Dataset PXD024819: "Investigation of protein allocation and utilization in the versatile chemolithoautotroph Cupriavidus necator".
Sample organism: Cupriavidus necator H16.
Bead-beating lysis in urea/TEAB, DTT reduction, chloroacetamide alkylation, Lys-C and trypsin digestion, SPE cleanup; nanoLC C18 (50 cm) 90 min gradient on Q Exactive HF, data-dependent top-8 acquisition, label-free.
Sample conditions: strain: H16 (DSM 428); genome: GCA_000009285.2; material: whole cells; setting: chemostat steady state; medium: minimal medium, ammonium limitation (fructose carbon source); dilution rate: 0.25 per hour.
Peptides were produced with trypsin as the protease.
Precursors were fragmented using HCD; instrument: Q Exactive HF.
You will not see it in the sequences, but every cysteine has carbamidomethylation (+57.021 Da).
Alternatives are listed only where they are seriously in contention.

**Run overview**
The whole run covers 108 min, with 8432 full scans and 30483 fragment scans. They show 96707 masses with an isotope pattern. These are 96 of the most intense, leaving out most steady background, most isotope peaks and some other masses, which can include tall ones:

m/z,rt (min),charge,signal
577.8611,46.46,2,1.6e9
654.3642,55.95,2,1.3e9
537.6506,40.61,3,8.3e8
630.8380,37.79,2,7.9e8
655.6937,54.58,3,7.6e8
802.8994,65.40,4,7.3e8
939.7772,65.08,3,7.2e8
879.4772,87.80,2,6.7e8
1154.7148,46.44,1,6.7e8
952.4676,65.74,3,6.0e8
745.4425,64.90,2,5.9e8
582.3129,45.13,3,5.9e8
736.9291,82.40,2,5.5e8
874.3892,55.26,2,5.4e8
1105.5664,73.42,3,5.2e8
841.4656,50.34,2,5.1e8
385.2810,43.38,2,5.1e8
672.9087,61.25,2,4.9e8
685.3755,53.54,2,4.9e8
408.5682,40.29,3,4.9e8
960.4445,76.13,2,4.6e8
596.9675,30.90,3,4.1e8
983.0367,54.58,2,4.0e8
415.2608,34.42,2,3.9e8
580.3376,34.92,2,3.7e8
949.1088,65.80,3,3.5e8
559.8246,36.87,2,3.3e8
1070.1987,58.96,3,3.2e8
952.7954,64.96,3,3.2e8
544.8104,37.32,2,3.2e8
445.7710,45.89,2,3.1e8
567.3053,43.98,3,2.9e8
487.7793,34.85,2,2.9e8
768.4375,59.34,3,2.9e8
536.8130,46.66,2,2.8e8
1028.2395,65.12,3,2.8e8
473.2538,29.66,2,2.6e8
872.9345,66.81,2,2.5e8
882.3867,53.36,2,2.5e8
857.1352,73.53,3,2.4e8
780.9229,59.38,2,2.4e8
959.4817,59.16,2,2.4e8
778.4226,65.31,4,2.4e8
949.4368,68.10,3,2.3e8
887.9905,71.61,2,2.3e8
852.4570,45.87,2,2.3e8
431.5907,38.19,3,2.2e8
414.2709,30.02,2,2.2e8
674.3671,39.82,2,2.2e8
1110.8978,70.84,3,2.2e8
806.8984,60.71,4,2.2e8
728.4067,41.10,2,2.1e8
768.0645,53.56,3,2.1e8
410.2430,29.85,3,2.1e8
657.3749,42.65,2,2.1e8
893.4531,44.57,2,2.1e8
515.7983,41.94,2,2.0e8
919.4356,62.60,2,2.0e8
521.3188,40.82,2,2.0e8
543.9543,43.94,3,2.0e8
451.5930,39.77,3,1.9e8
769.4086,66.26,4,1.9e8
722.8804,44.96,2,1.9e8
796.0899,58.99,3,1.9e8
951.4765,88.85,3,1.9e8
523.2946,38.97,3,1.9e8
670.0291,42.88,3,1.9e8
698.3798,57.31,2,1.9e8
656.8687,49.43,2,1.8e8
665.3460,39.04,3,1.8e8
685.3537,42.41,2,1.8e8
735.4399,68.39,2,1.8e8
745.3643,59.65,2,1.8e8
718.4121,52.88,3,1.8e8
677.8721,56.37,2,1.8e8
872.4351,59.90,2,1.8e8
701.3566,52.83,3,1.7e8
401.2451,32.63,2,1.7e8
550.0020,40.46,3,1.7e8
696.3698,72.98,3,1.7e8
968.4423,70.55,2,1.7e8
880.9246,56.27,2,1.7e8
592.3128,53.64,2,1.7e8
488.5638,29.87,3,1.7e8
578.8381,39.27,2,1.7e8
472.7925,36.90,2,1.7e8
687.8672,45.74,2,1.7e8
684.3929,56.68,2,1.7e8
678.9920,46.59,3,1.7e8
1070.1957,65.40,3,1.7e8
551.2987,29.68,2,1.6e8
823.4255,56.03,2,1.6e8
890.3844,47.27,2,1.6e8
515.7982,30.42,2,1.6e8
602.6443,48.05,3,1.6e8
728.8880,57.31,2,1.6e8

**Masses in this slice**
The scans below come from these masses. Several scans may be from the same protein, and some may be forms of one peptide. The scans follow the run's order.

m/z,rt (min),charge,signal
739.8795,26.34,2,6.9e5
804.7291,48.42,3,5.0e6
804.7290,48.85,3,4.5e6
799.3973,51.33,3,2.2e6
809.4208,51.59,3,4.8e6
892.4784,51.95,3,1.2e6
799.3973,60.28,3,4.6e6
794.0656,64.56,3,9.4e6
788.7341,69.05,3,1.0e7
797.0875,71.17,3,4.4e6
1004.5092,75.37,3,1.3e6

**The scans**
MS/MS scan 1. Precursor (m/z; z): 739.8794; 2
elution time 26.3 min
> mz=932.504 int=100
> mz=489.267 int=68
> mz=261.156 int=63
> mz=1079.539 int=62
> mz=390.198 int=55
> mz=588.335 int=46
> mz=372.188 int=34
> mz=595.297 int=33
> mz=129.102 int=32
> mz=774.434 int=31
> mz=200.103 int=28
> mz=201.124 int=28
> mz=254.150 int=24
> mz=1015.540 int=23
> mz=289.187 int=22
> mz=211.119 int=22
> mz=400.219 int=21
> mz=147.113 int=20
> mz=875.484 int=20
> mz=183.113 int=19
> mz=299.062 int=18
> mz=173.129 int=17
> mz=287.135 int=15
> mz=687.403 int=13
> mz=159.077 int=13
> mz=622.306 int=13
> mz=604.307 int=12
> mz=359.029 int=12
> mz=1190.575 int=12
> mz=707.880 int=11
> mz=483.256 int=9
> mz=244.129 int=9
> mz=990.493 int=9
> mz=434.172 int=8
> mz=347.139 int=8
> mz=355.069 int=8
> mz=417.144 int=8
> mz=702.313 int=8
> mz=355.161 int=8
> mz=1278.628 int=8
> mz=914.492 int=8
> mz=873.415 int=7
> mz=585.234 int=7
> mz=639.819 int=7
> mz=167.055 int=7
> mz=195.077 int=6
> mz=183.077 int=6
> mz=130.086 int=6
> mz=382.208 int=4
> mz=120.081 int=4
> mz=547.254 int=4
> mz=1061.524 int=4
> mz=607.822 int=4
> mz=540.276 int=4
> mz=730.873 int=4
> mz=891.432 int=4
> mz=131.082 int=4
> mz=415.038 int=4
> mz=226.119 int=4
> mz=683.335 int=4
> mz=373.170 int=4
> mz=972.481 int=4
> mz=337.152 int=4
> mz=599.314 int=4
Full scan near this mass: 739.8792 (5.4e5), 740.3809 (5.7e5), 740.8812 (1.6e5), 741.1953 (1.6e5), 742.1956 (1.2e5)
ID: LSAQM[+15.9949]GTSVVVENK (very high, 99%)
From: Tripartite tricarboxylate transporter substrate binding protein (E6A55_00410, A0AAE5ZC09)
Interpreted peaks:
| m/z | ion |
|---|---|
| 129.102 | y1-H2O |
| 130.086 | y1-NH3 |
| 131.082 | internal-SA-CO |
| 147.113 | y1 |
| 159.077 | internal-SA |
| 173.129 | a2 |
| 183.113 | b2-H2O |
| 200.103 | internal-AQ |
| 201.124 | b2 |
| 244.129 | y2-NH3 |
| 254.150 | b3-H2O |
| 261.156 | y2 |
| 287.135 | internal-SAQ |
| 347.139 | internal-AQM[+15.9949] |
| 372.188 | y3-H2O |
| 373.170 | y3-NH3 |
| 382.208 | b4-H2O |
| 390.198 | y3 |
| 400.219 | b4 |
| 434.172 | internal-SAQM[+15.9949] |
| 483.256 | b5-CH4SO |
| 489.267 | y4 |
| 540.276 | y10++ |
| 547.254 | b5 |
| 588.335 | y5 |
| 595.297 | y11-H2O++ |
| 604.307 | y11++ |
| 607.822 | y12-CH4SO++ |
| 639.819 | y12++ |
| 683.335 | y13++ |
| 687.403 | y6 |
| 707.880 | precursor-CH4SO++ |
| 730.873 | precursor-H2O++ |
| 774.434 | y7 |
| 873.415 | b9-H2O |
| 875.484 | y8 |
| 891.432 | b9 |
| 914.492 | y9-H2O |
| 932.504 | y9 |
| 972.481 | b10-H2O |
| 990.493 | b10 |
| 1015.540 | y10-CH4SO |
| 1061.524 | y10-H2O |
| 1079.539 | y10 |
| 1190.575 | y11-NH3 |
| 1278.628 | y12 |

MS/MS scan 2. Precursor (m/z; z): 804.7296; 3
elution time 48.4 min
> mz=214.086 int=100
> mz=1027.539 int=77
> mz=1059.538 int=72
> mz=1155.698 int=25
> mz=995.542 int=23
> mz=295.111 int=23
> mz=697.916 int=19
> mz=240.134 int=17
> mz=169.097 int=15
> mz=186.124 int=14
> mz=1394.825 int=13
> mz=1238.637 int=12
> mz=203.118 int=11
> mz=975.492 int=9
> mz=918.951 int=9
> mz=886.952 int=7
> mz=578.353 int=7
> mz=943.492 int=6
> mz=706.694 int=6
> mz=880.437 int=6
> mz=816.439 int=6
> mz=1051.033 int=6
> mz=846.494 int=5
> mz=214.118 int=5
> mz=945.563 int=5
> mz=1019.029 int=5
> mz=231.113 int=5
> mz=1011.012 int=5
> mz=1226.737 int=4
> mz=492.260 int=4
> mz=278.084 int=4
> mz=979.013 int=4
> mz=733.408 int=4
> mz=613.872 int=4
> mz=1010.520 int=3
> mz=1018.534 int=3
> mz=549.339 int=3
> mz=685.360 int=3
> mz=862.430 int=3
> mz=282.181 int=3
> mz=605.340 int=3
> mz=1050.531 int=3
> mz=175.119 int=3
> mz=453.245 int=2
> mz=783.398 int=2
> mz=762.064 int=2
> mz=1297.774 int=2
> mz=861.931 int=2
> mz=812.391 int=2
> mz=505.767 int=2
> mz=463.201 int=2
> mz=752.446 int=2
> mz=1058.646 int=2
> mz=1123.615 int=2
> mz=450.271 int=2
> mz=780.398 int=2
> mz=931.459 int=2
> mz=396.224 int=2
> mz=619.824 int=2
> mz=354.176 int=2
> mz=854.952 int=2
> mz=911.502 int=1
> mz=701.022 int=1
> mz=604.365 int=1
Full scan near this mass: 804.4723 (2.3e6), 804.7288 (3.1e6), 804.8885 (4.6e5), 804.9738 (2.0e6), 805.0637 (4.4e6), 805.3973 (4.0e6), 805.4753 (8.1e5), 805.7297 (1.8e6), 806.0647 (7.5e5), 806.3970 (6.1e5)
ID: FM[+15.9949]PALNVTREEIDQM[+31.9898]IGMLR (very low, 25%) / FM[+15.9949]PALNVTREEIDQMIGM[+31.9898]LR (very low, 15%) / another sequence or form (low, 60%)
Localization is not certain.
From: Acetylornithine aminotransferase (argD, Q0K7C1), if the peptide is right
Interpreted peaks under the best match:
| m/z | ion |
|---|---|
| 175.119 | y1 |
| 231.113 | b2-CH4SO |
| 282.181 | internal-PAL |
| 295.111 | b2 |
| 396.224 | internal-PALN |
| 463.201 | b4 |
| 706.694 | y18+++ |
| 783.398 | precursor-CH4SO+++ |
| 812.391 | y13++ |
| 861.931 | y14++ |
| 862.430 | y14++ iso1 |
| 880.437 | y7 |
| 918.951 | y15++ |
| 975.492 | y16++ |
| 1011.012 | y17++ |
| 1050.531 | y18-H2O++ |
| 1051.033 | y18-NH3++ |
| 1059.538 | y18++ |

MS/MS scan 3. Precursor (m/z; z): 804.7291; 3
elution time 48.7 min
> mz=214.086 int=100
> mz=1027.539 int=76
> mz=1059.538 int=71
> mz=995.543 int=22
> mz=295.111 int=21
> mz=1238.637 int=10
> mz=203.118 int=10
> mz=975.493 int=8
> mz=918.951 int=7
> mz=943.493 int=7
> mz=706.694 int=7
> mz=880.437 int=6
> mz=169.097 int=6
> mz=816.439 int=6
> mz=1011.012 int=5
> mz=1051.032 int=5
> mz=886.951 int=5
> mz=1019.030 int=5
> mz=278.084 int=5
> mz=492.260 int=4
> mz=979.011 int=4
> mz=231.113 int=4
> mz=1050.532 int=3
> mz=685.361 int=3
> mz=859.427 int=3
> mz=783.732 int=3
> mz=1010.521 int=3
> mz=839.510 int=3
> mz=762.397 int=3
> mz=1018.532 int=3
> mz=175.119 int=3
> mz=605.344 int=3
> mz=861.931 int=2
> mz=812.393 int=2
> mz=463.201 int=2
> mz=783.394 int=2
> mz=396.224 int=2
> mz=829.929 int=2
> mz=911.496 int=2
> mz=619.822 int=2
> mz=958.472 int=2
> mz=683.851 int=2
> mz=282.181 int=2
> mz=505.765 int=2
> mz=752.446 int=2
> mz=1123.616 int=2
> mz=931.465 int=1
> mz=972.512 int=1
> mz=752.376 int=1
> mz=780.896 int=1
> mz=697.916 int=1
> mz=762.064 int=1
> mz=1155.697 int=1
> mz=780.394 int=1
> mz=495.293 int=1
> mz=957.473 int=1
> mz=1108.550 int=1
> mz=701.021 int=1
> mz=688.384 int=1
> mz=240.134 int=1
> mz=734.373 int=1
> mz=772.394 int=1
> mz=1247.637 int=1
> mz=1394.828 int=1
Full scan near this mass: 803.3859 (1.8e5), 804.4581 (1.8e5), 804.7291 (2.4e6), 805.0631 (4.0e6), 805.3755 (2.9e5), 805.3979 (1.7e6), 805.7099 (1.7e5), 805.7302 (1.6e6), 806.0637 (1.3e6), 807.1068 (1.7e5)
ID: FM[+15.9949]PALNVTREEIDQM[+31.9898]IGMLR (low, 45%) / FM[+15.9949]PALNVTREEIDQMIGM[+31.9898]LR (low, 45%)
Localization is not certain.
From: Acetylornithine aminotransferase (argD, Q0K7C1)
Interpreted peaks under the best match:
| m/z | ion |
|---|---|
| 175.119 | y1 |
| 231.113 | b2-CH4SO |
| 282.181 | internal-PAL |
| 295.111 | b2 |
| 396.224 | internal-PALN |
| 463.201 | b4 |
| 495.293 | internal-PALNV |
| 706.694 | y18+++ |
| 752.376 | y6 |
| 783.394 | precursor-CH4SO+++ |
| 783.732 | precursor-CH4SO+++ iso1 |
| 812.393 | y13++ |
| 861.931 | y14++ |
| 880.437 | y7 |
| 918.951 | y15++ |
| 975.493 | y16++ |
| 1011.012 | y17++ |
| 1050.532 | y18-H2O++ |
| 1051.032 | y18-NH3++ |
| 1059.538 | y18++ |
| 1108.550 | y9 |

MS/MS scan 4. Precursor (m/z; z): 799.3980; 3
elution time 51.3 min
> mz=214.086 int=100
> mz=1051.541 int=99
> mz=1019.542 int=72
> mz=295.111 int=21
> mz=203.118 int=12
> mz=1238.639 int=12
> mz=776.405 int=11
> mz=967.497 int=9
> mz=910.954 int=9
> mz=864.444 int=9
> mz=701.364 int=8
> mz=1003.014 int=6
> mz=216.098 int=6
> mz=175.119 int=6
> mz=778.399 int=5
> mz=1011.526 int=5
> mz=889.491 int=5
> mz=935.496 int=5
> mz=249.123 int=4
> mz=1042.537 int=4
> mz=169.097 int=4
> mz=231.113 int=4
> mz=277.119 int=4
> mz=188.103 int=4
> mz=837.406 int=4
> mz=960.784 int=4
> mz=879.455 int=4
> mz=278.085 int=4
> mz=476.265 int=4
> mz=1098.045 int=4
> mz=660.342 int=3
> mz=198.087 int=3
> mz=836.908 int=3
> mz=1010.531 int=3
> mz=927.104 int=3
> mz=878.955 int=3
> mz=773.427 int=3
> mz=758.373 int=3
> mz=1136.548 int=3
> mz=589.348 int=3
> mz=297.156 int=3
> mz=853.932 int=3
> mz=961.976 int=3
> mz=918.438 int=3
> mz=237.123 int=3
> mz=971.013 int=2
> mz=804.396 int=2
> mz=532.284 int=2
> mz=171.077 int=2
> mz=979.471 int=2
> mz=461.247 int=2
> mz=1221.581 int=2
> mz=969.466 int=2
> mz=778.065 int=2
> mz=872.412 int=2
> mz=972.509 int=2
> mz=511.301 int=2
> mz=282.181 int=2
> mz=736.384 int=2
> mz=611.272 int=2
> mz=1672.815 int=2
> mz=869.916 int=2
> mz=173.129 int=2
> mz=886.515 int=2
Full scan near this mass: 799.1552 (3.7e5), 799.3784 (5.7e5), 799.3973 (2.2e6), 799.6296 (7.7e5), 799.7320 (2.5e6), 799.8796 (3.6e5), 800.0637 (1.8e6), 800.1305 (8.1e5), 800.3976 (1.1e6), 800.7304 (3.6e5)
ID: FM[+15.9949]PALNVTREEIDQM[+15.9949]IGMLR (very high, 99%)
From: Acetylornithine aminotransferase (argD, Q0K7C1)
Interpreted peaks:
| m/z | ion |
|---|---|
| 175.119 | y1 |
| 231.113 | b2-CH4SO |
| 282.181 | internal-PAL |
| 295.111 | b2 |
| 476.265 | y4 |
| 589.348 | y5 |
| 701.364 | y18+++ |
| 736.384 | y6 |
| 778.065 | precursor-CH4SO+++ |
| 778.399 | precursor-CH4SO+++ iso1 |
| 804.396 | y13++ |
| 853.932 | y14++ |
| 864.444 | y7 |
| 878.955 | y15-CH4SO++ |
| 879.455 | y15-CH4SO++ iso1 |
| 910.954 | y15++ |
| 935.496 | y16-CH4SO++ |
| 967.497 | y16++ |
| 971.013 | y17-CH4SO++ |
| 979.471 | y8 |
| 1003.014 | y17++ |
| 1019.542 | y18-CH4SO++ |
| 1042.537 | y18-H2O++ |
| 1051.541 | y18++ |

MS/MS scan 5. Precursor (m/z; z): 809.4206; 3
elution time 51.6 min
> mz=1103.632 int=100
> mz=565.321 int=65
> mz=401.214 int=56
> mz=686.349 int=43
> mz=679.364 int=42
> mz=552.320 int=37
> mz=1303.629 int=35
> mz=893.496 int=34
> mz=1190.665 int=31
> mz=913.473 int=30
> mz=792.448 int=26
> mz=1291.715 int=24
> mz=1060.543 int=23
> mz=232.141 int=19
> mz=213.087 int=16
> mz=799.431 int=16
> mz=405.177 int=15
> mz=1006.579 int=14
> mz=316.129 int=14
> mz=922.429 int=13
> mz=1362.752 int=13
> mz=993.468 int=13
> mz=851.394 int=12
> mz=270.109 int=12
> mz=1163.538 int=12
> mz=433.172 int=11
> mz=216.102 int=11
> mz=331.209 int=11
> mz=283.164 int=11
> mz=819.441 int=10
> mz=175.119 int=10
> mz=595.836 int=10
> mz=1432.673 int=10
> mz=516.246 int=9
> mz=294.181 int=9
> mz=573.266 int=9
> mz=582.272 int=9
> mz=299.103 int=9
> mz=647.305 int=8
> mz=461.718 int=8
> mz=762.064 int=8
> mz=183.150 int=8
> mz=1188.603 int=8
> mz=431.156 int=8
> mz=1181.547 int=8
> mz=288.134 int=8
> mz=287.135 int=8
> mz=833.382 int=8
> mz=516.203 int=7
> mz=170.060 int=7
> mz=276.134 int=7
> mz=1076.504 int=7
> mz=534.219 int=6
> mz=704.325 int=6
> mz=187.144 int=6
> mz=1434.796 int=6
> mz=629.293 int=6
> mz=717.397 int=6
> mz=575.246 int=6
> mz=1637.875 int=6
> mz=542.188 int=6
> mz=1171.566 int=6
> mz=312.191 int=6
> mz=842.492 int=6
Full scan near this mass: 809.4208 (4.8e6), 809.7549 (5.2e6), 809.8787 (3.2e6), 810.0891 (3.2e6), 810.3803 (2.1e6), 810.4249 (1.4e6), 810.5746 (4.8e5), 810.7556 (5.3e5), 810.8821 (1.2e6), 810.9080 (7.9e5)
ID: AAPDGYTLGFAATSPLTLNPHVGR (very high, 99%)
From: Tripartite tricarboxylate transporter substrate binding protein (E6A55_00410, A0AAE5ZC09)
Interpreted peaks:
| m/z | ion |
|---|---|
| 175.119 | y1 |
| 213.087 | internal-PD |
| 232.141 | y2 |
| 270.109 | internal-PDG |
| 276.134 | internal-GFA |
| 283.164 | y5++ |
| 294.181 | internal-PLT-H2O |
| 312.191 | internal-PLT |
| 331.209 | y3 |
| 433.172 | internal-PDGY |
| 534.219 | internal-PDGYT |
| 552.320 | y10++ |
| 565.321 | y5 |
| 575.246 | b6 |
| 595.836 | y11++ |
| 647.305 | internal-PDGYTL |
| 679.364 | y6 |
| 717.397 | y14++ |
| 762.064 | y22+++ |
| 792.448 | y7 |
| 819.441 | y16++ |
| 893.496 | y8 |
| 993.468 | b10 |
| 1006.579 | y9 |
| 1103.632 | y10 |
| 1190.665 | y11 |
| 1291.715 | y12 |
| 1362.752 | y13 |
| 1637.875 | y16 |
Further peaks fit a co-eluting peptide: WEDQFNLGLDPER, charge 2, m/z 809.88; its peaks: b2 316.129, y3 401.214, b3 431.156, y6 686.349, y7 799.431, y8 913.473, y9 1060.543, y10 1188.603, y11 1303.629, y12 1432.673

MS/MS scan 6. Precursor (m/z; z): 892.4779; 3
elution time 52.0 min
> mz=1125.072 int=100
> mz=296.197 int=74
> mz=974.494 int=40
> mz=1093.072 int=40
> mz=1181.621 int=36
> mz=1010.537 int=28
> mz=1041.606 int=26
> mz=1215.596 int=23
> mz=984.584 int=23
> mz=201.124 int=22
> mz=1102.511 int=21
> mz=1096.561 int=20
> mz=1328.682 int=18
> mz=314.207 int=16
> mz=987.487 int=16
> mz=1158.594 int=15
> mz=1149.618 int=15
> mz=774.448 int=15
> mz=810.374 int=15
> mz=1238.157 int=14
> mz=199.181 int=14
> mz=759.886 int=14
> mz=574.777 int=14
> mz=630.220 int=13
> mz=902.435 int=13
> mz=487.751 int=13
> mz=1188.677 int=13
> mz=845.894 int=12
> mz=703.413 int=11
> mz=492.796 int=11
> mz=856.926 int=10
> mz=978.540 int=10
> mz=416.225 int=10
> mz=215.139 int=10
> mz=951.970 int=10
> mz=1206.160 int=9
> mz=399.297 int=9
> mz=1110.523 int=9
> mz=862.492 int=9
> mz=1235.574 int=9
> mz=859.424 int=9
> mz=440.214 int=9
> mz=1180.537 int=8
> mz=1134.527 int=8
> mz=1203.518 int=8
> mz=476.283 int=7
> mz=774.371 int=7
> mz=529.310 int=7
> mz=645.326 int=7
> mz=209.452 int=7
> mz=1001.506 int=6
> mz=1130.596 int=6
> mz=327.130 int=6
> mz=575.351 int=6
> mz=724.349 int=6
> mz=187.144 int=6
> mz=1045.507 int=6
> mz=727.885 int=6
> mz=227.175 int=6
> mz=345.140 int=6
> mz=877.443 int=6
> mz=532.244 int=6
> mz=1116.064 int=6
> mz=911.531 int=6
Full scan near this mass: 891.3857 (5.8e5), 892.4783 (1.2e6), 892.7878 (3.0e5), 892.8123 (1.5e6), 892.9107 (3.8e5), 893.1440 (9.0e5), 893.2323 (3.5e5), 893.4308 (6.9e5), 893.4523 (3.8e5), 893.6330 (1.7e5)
ID: VTLIGGDVRPSSM[+15.9949]GTFGPLAQVTLSR (very high, 99%)
From: DeoR/GlpR transcriptional regulator (H16_B0320, Q0K4F4)
Interpreted peaks:
| m/z | ion |
|---|---|
| 187.144 | internal-TL-CO |
| 199.181 | internal-LI-CO |
| 201.124 | b2 |
| 215.139 | internal-TL |
| 227.175 | internal-LI |
| 296.197 | b3-H2O |
| 314.207 | b3 |
| 476.283 | y4 |
| 492.796 | y9++ |
| 575.351 | y5 |
| 703.413 | y6 |
| 774.448 | y7 |
| 911.531 | b9 |
| 978.540 | y19-CH4SO++ |
| 984.584 | y9 |
| 1010.537 | y19++ |
| 1041.606 | y10 |
| 1093.072 | y22-CH4SO++ |
| 1096.561 | y21++ |
| 1116.064 | y22-H2O++ |
| 1125.072 | y22++ |
| 1149.618 | y23-CH4SO++ |
| 1181.621 | y23++ |
| 1188.677 | y11 |
| 1206.160 | y24-CH4SO++ |
| 1238.157 | y24++ |

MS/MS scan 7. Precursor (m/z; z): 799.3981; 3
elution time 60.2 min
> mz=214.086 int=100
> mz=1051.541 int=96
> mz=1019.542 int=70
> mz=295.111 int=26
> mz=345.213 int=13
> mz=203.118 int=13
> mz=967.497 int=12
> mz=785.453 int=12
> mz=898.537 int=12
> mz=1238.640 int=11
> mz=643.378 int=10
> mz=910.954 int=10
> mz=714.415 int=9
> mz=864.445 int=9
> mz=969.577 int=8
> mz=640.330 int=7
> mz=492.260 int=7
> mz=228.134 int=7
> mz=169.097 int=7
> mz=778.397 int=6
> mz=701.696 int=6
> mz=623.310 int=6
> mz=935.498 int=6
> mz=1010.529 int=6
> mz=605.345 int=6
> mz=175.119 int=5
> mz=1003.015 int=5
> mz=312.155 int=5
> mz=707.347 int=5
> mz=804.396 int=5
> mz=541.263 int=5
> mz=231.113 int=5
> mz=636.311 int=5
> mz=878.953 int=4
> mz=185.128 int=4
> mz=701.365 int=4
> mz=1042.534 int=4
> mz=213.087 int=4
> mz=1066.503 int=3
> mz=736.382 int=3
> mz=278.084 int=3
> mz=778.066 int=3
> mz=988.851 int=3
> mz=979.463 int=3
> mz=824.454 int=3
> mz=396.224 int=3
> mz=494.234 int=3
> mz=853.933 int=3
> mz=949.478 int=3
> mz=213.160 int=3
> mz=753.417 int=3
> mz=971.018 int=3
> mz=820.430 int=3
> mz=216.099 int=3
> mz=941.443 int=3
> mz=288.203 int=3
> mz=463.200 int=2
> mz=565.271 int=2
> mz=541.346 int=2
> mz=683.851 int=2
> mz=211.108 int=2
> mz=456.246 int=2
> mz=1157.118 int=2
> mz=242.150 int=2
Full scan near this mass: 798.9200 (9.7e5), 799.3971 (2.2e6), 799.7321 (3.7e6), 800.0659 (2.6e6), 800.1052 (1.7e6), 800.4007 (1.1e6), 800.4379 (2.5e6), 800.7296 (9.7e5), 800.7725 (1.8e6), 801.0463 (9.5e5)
Same precursor as scan 4, but 9 min later. A modification may sit on another residue here, which would move the fragments between the two sites. Shared peaks include scan 4's y8, y13++, y14++, y15++, y16++, y17++, y18++ and y18+++.
ID: FM[+15.9949]PALNVTREEIDQMIGM[+15.9949]LR (very high, 99%)
From: Acetylornithine aminotransferase (argD, Q0K7C1)
Interpreted peaks:
| m/z | ion |
|---|---|
| 175.119 | y1 |
| 231.113 | b2-CH4SO |
| 288.203 | y2 |
| 295.111 | b2 |
| 396.224 | internal-PALN |
| 463.200 | b4 |
| 492.260 | y4 |
| 541.346 | y5-CH4SO |
| 605.345 | y5 |
| 701.365 | y18+++ |
| 701.696 | y18+++ iso1 |
| 736.382 | y6 |
| 778.066 | precursor-CH4SO+++ |
| 778.397 | precursor-CH4SO+++ iso1 |
| 804.396 | y13++ |
| 853.933 | y14++ |
| 864.445 | y7 |
| 878.953 | y15-CH4SO++ |
| 910.954 | y15++ |
| 935.498 | y16-CH4SO++ |
| 967.497 | y16++ |
| 971.018 | y17-CH4SO++ |
| 979.463 | y8 |
| 1003.015 | y17++ |
| 1019.542 | y18-CH4SO++ |
| 1042.534 | y18-H2O++ |
| 1051.541 | y18++ |

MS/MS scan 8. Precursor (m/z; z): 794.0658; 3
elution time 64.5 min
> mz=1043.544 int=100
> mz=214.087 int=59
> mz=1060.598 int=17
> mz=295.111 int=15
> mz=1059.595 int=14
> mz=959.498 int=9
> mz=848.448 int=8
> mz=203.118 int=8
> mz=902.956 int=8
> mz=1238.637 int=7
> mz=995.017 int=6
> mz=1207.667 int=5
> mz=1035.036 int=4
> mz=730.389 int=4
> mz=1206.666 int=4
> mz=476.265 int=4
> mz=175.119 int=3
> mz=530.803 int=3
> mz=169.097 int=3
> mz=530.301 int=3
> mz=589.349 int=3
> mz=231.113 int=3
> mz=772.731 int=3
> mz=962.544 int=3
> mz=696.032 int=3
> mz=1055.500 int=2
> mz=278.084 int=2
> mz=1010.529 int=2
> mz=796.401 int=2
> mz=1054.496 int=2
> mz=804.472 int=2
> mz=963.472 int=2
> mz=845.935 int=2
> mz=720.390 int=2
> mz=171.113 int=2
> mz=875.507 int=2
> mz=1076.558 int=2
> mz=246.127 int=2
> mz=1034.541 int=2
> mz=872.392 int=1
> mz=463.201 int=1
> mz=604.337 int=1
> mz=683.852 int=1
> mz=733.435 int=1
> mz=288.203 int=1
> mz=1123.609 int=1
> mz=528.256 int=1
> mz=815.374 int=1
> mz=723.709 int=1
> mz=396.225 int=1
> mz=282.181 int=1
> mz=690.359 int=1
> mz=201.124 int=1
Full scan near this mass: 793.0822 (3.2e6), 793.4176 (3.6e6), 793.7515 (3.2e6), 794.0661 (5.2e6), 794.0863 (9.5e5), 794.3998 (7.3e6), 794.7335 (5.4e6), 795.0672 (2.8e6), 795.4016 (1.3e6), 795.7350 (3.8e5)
Relative to scan 4, the neutral mass is about 16.00 Da lighter. Shared peaks include scan 4's b2, y1, y4 and y5. Moved by the same mass, divided by the ion's charge: that scan's y6 to 720.390, y7 to 848.448, y8 to 963.472, y13++ to 796.401, y14++ to 845.935.
ID: FM[+15.9949]PALNVTREEIDQMIGMLR (very high, 99%)
From: Acetylornithine aminotransferase (argD, Q0K7C1)
Interpreted peaks:
| m/z | ion |
|---|---|
| 169.097 | internal-PA |
| 171.113 | internal-IG |
| 175.119 | y1 |
| 201.124 | internal-VT |
| 231.113 | b2-CH4SO |
| 282.181 | internal-PAL |
| 288.203 | y2 |
| 295.111 | b2 |
| 396.225 | internal-PALN |
| 463.201 | b4 |
| 476.265 | y4 |
| 589.349 | y5 |
| 696.032 | y18+++ |
| 720.390 | y6 |
| 772.731 | precursor-CH4SO+++ |
| 796.401 | y13++ |
| 845.935 | y14++ |
| 848.448 | y7 |
| 902.956 | y15++ |
| 959.498 | y16++ |
| 963.472 | y8 |
| 995.017 | y17++ |
| 1034.541 | y18-H2O++ |
| 1035.036 | y18-NH3++ |
| 1043.544 | y18++ |
| 1076.558 | y9 |

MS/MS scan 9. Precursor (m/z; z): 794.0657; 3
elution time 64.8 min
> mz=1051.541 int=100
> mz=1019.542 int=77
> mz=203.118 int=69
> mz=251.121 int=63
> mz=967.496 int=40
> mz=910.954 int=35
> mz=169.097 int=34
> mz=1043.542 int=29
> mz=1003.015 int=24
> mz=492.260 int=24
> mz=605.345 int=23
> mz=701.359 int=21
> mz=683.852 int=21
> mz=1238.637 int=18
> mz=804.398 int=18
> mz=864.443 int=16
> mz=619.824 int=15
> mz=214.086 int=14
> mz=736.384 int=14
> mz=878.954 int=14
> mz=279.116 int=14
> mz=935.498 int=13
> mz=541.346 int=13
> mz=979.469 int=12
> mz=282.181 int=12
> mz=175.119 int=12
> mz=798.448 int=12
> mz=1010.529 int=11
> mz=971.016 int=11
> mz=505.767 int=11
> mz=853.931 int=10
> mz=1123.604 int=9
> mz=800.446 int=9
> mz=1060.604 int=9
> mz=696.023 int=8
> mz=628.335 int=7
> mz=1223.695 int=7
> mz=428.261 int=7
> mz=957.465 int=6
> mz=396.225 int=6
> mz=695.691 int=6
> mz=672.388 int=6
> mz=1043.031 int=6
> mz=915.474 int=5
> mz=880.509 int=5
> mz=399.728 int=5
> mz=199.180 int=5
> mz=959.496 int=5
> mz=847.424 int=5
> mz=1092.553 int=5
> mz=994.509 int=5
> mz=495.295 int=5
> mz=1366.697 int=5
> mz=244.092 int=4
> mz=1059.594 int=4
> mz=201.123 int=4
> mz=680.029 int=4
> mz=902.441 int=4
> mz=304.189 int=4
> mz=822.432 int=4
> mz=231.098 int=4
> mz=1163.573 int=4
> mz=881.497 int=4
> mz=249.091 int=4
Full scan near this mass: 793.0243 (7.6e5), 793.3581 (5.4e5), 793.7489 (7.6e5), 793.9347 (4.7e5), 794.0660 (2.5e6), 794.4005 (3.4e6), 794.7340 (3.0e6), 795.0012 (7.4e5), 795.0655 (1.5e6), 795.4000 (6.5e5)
Relative to scan 4, the neutral mass is about 16.00 Da lighter. Shared peaks include scan 4's y7, y8, y13++, y14++, y15++, y16++, y17++ and y18++. Moved by the same mass: that scan's b2 to 279.116.
ID: FMPALNVTREEIDQMIGM[+15.9949]LR (very high, 99%)
From: Acetylornithine aminotransferase (argD, Q0K7C1)
Interpreted peaks:
| m/z | ion |
|---|---|
| 169.097 | internal-PA |
| 175.119 | y1 |
| 201.123 | internal-VT |
| 244.092 | internal-DQ |
| 251.121 | a2 |
| 279.116 | b2 |
| 282.181 | internal-PAL |
| 396.225 | internal-PALN |
| 428.261 | y4-CH4SO |
| 492.260 | y4 |
| 495.295 | internal-PALNV |
| 541.346 | y5-CH4SO |
| 605.345 | y5 |
| 672.388 | y6-CH4SO |
| 701.359 | b12++ |
| 736.384 | y6 |
| 800.446 | y7-CH4SO |
| 804.398 | y13++ |
| 847.424 | y7-NH3 |
| 853.931 | y14++ |
| 864.443 | y7 |
| 878.954 | y15-CH4SO++ |
| 902.441 | y15-NH3++ |
| 910.954 | y15++ |
| 915.474 | y8-CH4SO |
| 935.498 | y16-CH4SO++ |
| 967.496 | y16++ |
| 971.016 | y17-CH4SO++ |
| 979.469 | y8 |
| 994.509 | y17-NH3++ |
| 1003.015 | y17++ |
| 1019.542 | y18-CH4SO++ |
| 1043.031 | y18-NH3++ |
| 1051.541 | y18++ |
| 1092.553 | y9 |

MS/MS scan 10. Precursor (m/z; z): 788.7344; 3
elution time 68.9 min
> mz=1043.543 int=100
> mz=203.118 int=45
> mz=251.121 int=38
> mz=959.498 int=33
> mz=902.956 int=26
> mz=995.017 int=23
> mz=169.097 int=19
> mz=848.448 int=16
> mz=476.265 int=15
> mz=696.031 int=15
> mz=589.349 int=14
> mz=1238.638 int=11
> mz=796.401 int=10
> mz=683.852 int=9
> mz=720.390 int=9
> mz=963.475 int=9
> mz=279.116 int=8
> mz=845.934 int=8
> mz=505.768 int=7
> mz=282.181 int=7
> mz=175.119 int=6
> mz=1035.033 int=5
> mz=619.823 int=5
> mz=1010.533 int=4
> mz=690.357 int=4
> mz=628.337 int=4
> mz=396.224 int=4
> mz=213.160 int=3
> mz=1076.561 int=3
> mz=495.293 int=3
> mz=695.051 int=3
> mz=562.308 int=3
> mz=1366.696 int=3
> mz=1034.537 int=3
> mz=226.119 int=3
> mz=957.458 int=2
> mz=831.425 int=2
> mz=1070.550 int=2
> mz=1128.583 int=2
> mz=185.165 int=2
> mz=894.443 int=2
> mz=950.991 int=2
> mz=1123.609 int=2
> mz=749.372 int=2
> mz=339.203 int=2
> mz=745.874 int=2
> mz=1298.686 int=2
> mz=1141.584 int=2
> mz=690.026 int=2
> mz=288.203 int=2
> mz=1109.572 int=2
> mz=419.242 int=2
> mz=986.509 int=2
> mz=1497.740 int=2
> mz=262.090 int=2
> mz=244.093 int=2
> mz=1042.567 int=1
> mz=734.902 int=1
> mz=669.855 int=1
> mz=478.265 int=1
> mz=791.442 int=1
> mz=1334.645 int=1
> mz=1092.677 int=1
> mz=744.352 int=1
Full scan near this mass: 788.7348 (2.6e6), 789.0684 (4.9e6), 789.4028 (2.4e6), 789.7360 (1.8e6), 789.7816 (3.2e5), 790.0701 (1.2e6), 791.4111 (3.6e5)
Compared with scan 9, this peptide measures about 15.99 Da lighter. Shared peaks include that scan's b2 and y1. Shifted by that mass: that scan's y4 to 476.265, y5 to 589.349, y6 to 720.390, y7 to 848.448, y8 to 963.475.
ID: FMPALNVTREEIDQMIGMLR (very high, 99%)
From: Acetylornithine aminotransferase (argD, Q0K7C1)
Interpreted peaks:
| m/z | ion |
|---|---|
| 169.097 | internal-PA |
| 175.119 | y1 |
| 244.093 | internal-DQ |
| 251.121 | a2 |
| 279.116 | b2 |
| 282.181 | internal-PAL |
| 288.203 | y2 |
| 396.224 | internal-PALN |
| 419.242 | y3 |
| 476.265 | y4 |
| 495.293 | internal-PALNV |
| 589.349 | y5 |
| 696.031 | y18+++ |
| 720.390 | y6 |
| 745.874 | y12++ |
| 796.401 | y13++ |
| 831.425 | y7-NH3 |
| 845.934 | y14++ |
| 848.448 | y7 |
| 894.443 | y15-NH3++ |
| 902.956 | y15++ |
| 950.991 | y16-NH3++ |
| 959.498 | y16++ |
| 963.475 | y8 |
| 986.509 | y17-NH3++ |
| 995.017 | y17++ |
| 1034.537 | y18-H2O++ |
| 1035.033 | y18-NH3++ |
| 1043.543 | y18++ |
| 1076.561 | y9 |
| 1141.584 | b10-H2O |
| 1334.645 | y11 |

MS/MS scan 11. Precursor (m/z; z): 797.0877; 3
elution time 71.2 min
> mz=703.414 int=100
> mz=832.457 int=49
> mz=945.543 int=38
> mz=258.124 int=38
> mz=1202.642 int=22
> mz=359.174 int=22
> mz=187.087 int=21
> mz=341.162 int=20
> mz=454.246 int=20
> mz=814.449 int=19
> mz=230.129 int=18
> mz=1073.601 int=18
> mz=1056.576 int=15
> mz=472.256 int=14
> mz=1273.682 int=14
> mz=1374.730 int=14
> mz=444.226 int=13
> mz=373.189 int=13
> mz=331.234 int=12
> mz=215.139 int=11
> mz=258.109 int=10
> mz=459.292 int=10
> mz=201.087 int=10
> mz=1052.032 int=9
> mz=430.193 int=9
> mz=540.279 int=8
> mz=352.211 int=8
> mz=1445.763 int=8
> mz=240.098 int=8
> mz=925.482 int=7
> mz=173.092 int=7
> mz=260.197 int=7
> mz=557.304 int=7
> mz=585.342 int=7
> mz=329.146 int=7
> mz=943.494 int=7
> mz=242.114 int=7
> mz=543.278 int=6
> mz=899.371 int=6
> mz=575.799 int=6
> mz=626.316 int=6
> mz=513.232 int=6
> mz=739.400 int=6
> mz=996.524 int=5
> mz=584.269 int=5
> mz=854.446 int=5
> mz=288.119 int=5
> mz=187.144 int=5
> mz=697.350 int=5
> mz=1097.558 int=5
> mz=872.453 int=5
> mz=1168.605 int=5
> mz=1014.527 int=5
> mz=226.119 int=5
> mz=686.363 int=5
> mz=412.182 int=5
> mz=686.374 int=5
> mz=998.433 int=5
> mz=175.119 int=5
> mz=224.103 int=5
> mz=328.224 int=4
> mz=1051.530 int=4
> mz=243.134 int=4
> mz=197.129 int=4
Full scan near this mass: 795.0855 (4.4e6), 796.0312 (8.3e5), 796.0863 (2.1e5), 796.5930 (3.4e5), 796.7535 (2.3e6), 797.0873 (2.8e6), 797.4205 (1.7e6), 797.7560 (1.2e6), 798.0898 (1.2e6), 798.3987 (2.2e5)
ID: AWTLITDAAATAEQLEPFQALK via the M+1 peak (very high, 99%)
From: DeoR/GlpR transcriptional regulator (H16_B0320, Q0K4F4)
Interpreted peaks:
| m/z | ion |
|---|---|
| 173.092 | internal-AT |
| 187.144 | internal-TL-CO |
| 197.129 | internal-TL-H2O |
| 201.087 | internal-AE |
| 215.139 | internal-TL |
| 230.129 | a2 |
| 240.098 | internal-EQ-H2O |
| 243.134 | internal-LE |
| 258.109 | internal-EQ |
| 258.124 | b2 |
| 260.197 | y2 |
| 288.119 | internal-TDA |
| 328.224 | internal-TLI |
| 329.146 | internal-AEQ |
| 331.234 | y3 |
| 341.162 | b3-H2O |
| 352.211 | y6++ |
| 359.174 | b3 |
| 373.189 | internal-PFQ |
| 430.193 | internal-TAEQ |
| 444.226 | internal-PFQA |
| 454.246 | b4-H2O |
| 459.292 | y4 |
| 472.256 | b4 |
| 585.342 | b5 |
| 703.414 | y6 |
| 814.449 | y7-H2O |
| 832.457 | y7 |
| 854.446 | b8-H2O |
| 872.453 | b8 |
| 925.482 | b9-H2O |
| 943.494 | b9 |
| 945.543 | y8 |
| 996.524 | b10-H2O |
| 1014.527 | b10 |
| 1056.576 | y9-NH3 |
| 1073.601 | y9 |
| 1097.558 | b11-H2O |
| 1168.605 | b12-H2O |
| 1202.642 | y10 |
| 1273.682 | y11 |
| 1374.730 | y12 |
| 1445.763 | y13 |

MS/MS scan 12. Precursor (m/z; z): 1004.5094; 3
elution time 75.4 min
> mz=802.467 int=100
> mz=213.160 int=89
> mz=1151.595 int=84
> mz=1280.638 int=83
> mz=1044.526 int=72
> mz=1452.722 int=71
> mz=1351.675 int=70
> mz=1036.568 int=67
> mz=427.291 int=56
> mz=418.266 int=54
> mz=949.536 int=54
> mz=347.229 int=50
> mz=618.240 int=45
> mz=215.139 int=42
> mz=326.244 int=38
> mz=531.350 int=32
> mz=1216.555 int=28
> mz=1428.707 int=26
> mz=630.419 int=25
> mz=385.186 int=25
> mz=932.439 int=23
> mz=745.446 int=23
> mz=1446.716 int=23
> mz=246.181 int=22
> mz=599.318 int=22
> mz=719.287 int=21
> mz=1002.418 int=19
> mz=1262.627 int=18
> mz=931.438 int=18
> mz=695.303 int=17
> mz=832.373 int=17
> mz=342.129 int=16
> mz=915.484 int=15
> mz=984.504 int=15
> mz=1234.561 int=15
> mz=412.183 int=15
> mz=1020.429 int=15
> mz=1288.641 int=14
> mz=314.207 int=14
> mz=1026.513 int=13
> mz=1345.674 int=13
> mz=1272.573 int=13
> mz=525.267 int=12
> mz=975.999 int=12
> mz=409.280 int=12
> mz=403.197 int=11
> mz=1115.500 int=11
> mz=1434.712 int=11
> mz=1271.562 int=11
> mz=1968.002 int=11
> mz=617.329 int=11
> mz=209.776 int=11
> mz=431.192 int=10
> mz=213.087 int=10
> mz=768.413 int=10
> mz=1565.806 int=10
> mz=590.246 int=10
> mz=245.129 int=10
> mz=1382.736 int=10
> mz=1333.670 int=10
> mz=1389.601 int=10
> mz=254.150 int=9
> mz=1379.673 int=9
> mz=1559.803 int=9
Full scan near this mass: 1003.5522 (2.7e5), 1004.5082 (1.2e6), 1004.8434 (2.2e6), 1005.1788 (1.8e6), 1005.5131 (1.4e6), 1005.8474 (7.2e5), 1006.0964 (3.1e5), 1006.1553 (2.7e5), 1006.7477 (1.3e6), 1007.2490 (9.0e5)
ID: LVITPDEFEPFGTLTAEDSFGDVLATVK (very high, 99%)
From: Uncharacterized protein (H16_B0471, Q0K406)
Interpreted peaks:
| m/z | ion |
|---|---|
| 213.087 | internal-PD |
| 213.160 | b2 |
| 215.139 | internal-IT |
| 245.129 | internal-PF |
| 246.181 | y2 |
| 314.207 | internal-VIT |
| 326.244 | b3 |
| 342.129 | internal-PDE |
| 347.229 | y3 |
| 403.197 | internal-PFGT |
| 409.280 | b4-H2O |
| 418.266 | y4 |
| 427.291 | b4 |
| 431.192 | internal-EPFG |
| 531.350 | y5 |
| 617.329 | internal-PFGTLT |
| 618.240 | internal-PDEFE |
| 630.419 | y6 |
| 745.446 | y7 |
| 768.413 | b7 |
| 802.467 | y8 |
| 915.484 | b8 |
| 949.536 | y9 |
| 984.504 | y19++ |
| 1026.513 | b9-H2O |
| 1036.568 | y10 |
| 1044.526 | b9 |
| 1151.595 | y11 |
| 1262.627 | y12-H2O |
| 1280.638 | y12 |
| 1288.641 | b11 |
| 1333.670 | y13-H2O |
| 1345.674 | b12 |
| 1351.675 | y13 |
| 1428.707 | b13-H2O |
| 1434.712 | y14-H2O |
| 1446.716 | b13 |
| 1452.722 | y14 |
| 1559.803 | b14 |
| 1565.806 | y15 |
| 1968.002 | y19 |

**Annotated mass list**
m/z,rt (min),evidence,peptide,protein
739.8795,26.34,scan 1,LSAQM[+15.9949]GTSVVVENK,Tripartite tricarboxylate transporter substrate binding protein (A0AAE5ZC09)
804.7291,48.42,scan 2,FM[+15.9949]PALNVTREEIDQM[+31.9898]IGMLR (only a guess),"argD, if the peptide is right"
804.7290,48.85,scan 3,FM[+15.9949]PALNVTREEIDQM[+31.9898]IGMLR (site uncertain),argD
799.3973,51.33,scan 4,FM[+15.9949]PALNVTREEIDQM[+15.9949]IGMLR,argD
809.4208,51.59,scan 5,AAPDGYTLGFAATSPLTLNPHVGR,Tripartite tricarboxylate transporter substrate binding protein (A0AAE5ZC09)
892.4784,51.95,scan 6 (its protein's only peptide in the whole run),VTLIGGDVRPSSM[+15.9949]GTFGPLAQVTLSR,DeoR/GlpR transcriptional regulator (Q0K4F4) (rests on one peptide)
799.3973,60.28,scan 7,FM[+15.9949]PALNVTREEIDQMIGM[+15.9949]LR,argD
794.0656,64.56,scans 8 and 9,FM[+15.9949]PALNVTREEIDQMIGMLR,argD
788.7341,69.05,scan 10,FMPALNVTREEIDQMIGMLR,argD
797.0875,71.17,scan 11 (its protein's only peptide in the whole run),AWTLITDAAATAEQLEPFQALK via the M+1 peak,DeoR/GlpR transcriptional regulator (Q0K4F4) (rests on one peptide)
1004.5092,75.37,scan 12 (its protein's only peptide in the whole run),LVITPDEFEPFGTLTAEDSFGDVLATVK,Uncharacterized protein (Q0K406) (rests on one peptide)

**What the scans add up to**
- Scans 1 and 5: 2 peptides of Tripartite tricarboxylate transporter substrate binding protein (E6A55_00410, A0AAE5ZC09). These scans cover residues 58-71 and 86-109 of its 327 residues.
- Scans 6 and 11: 2 peptides of DeoR/GlpR transcriptional regulator (H16_B0320, Q0K4F4). These scans cover residues 141-166 and 229-250 of its 259 residues.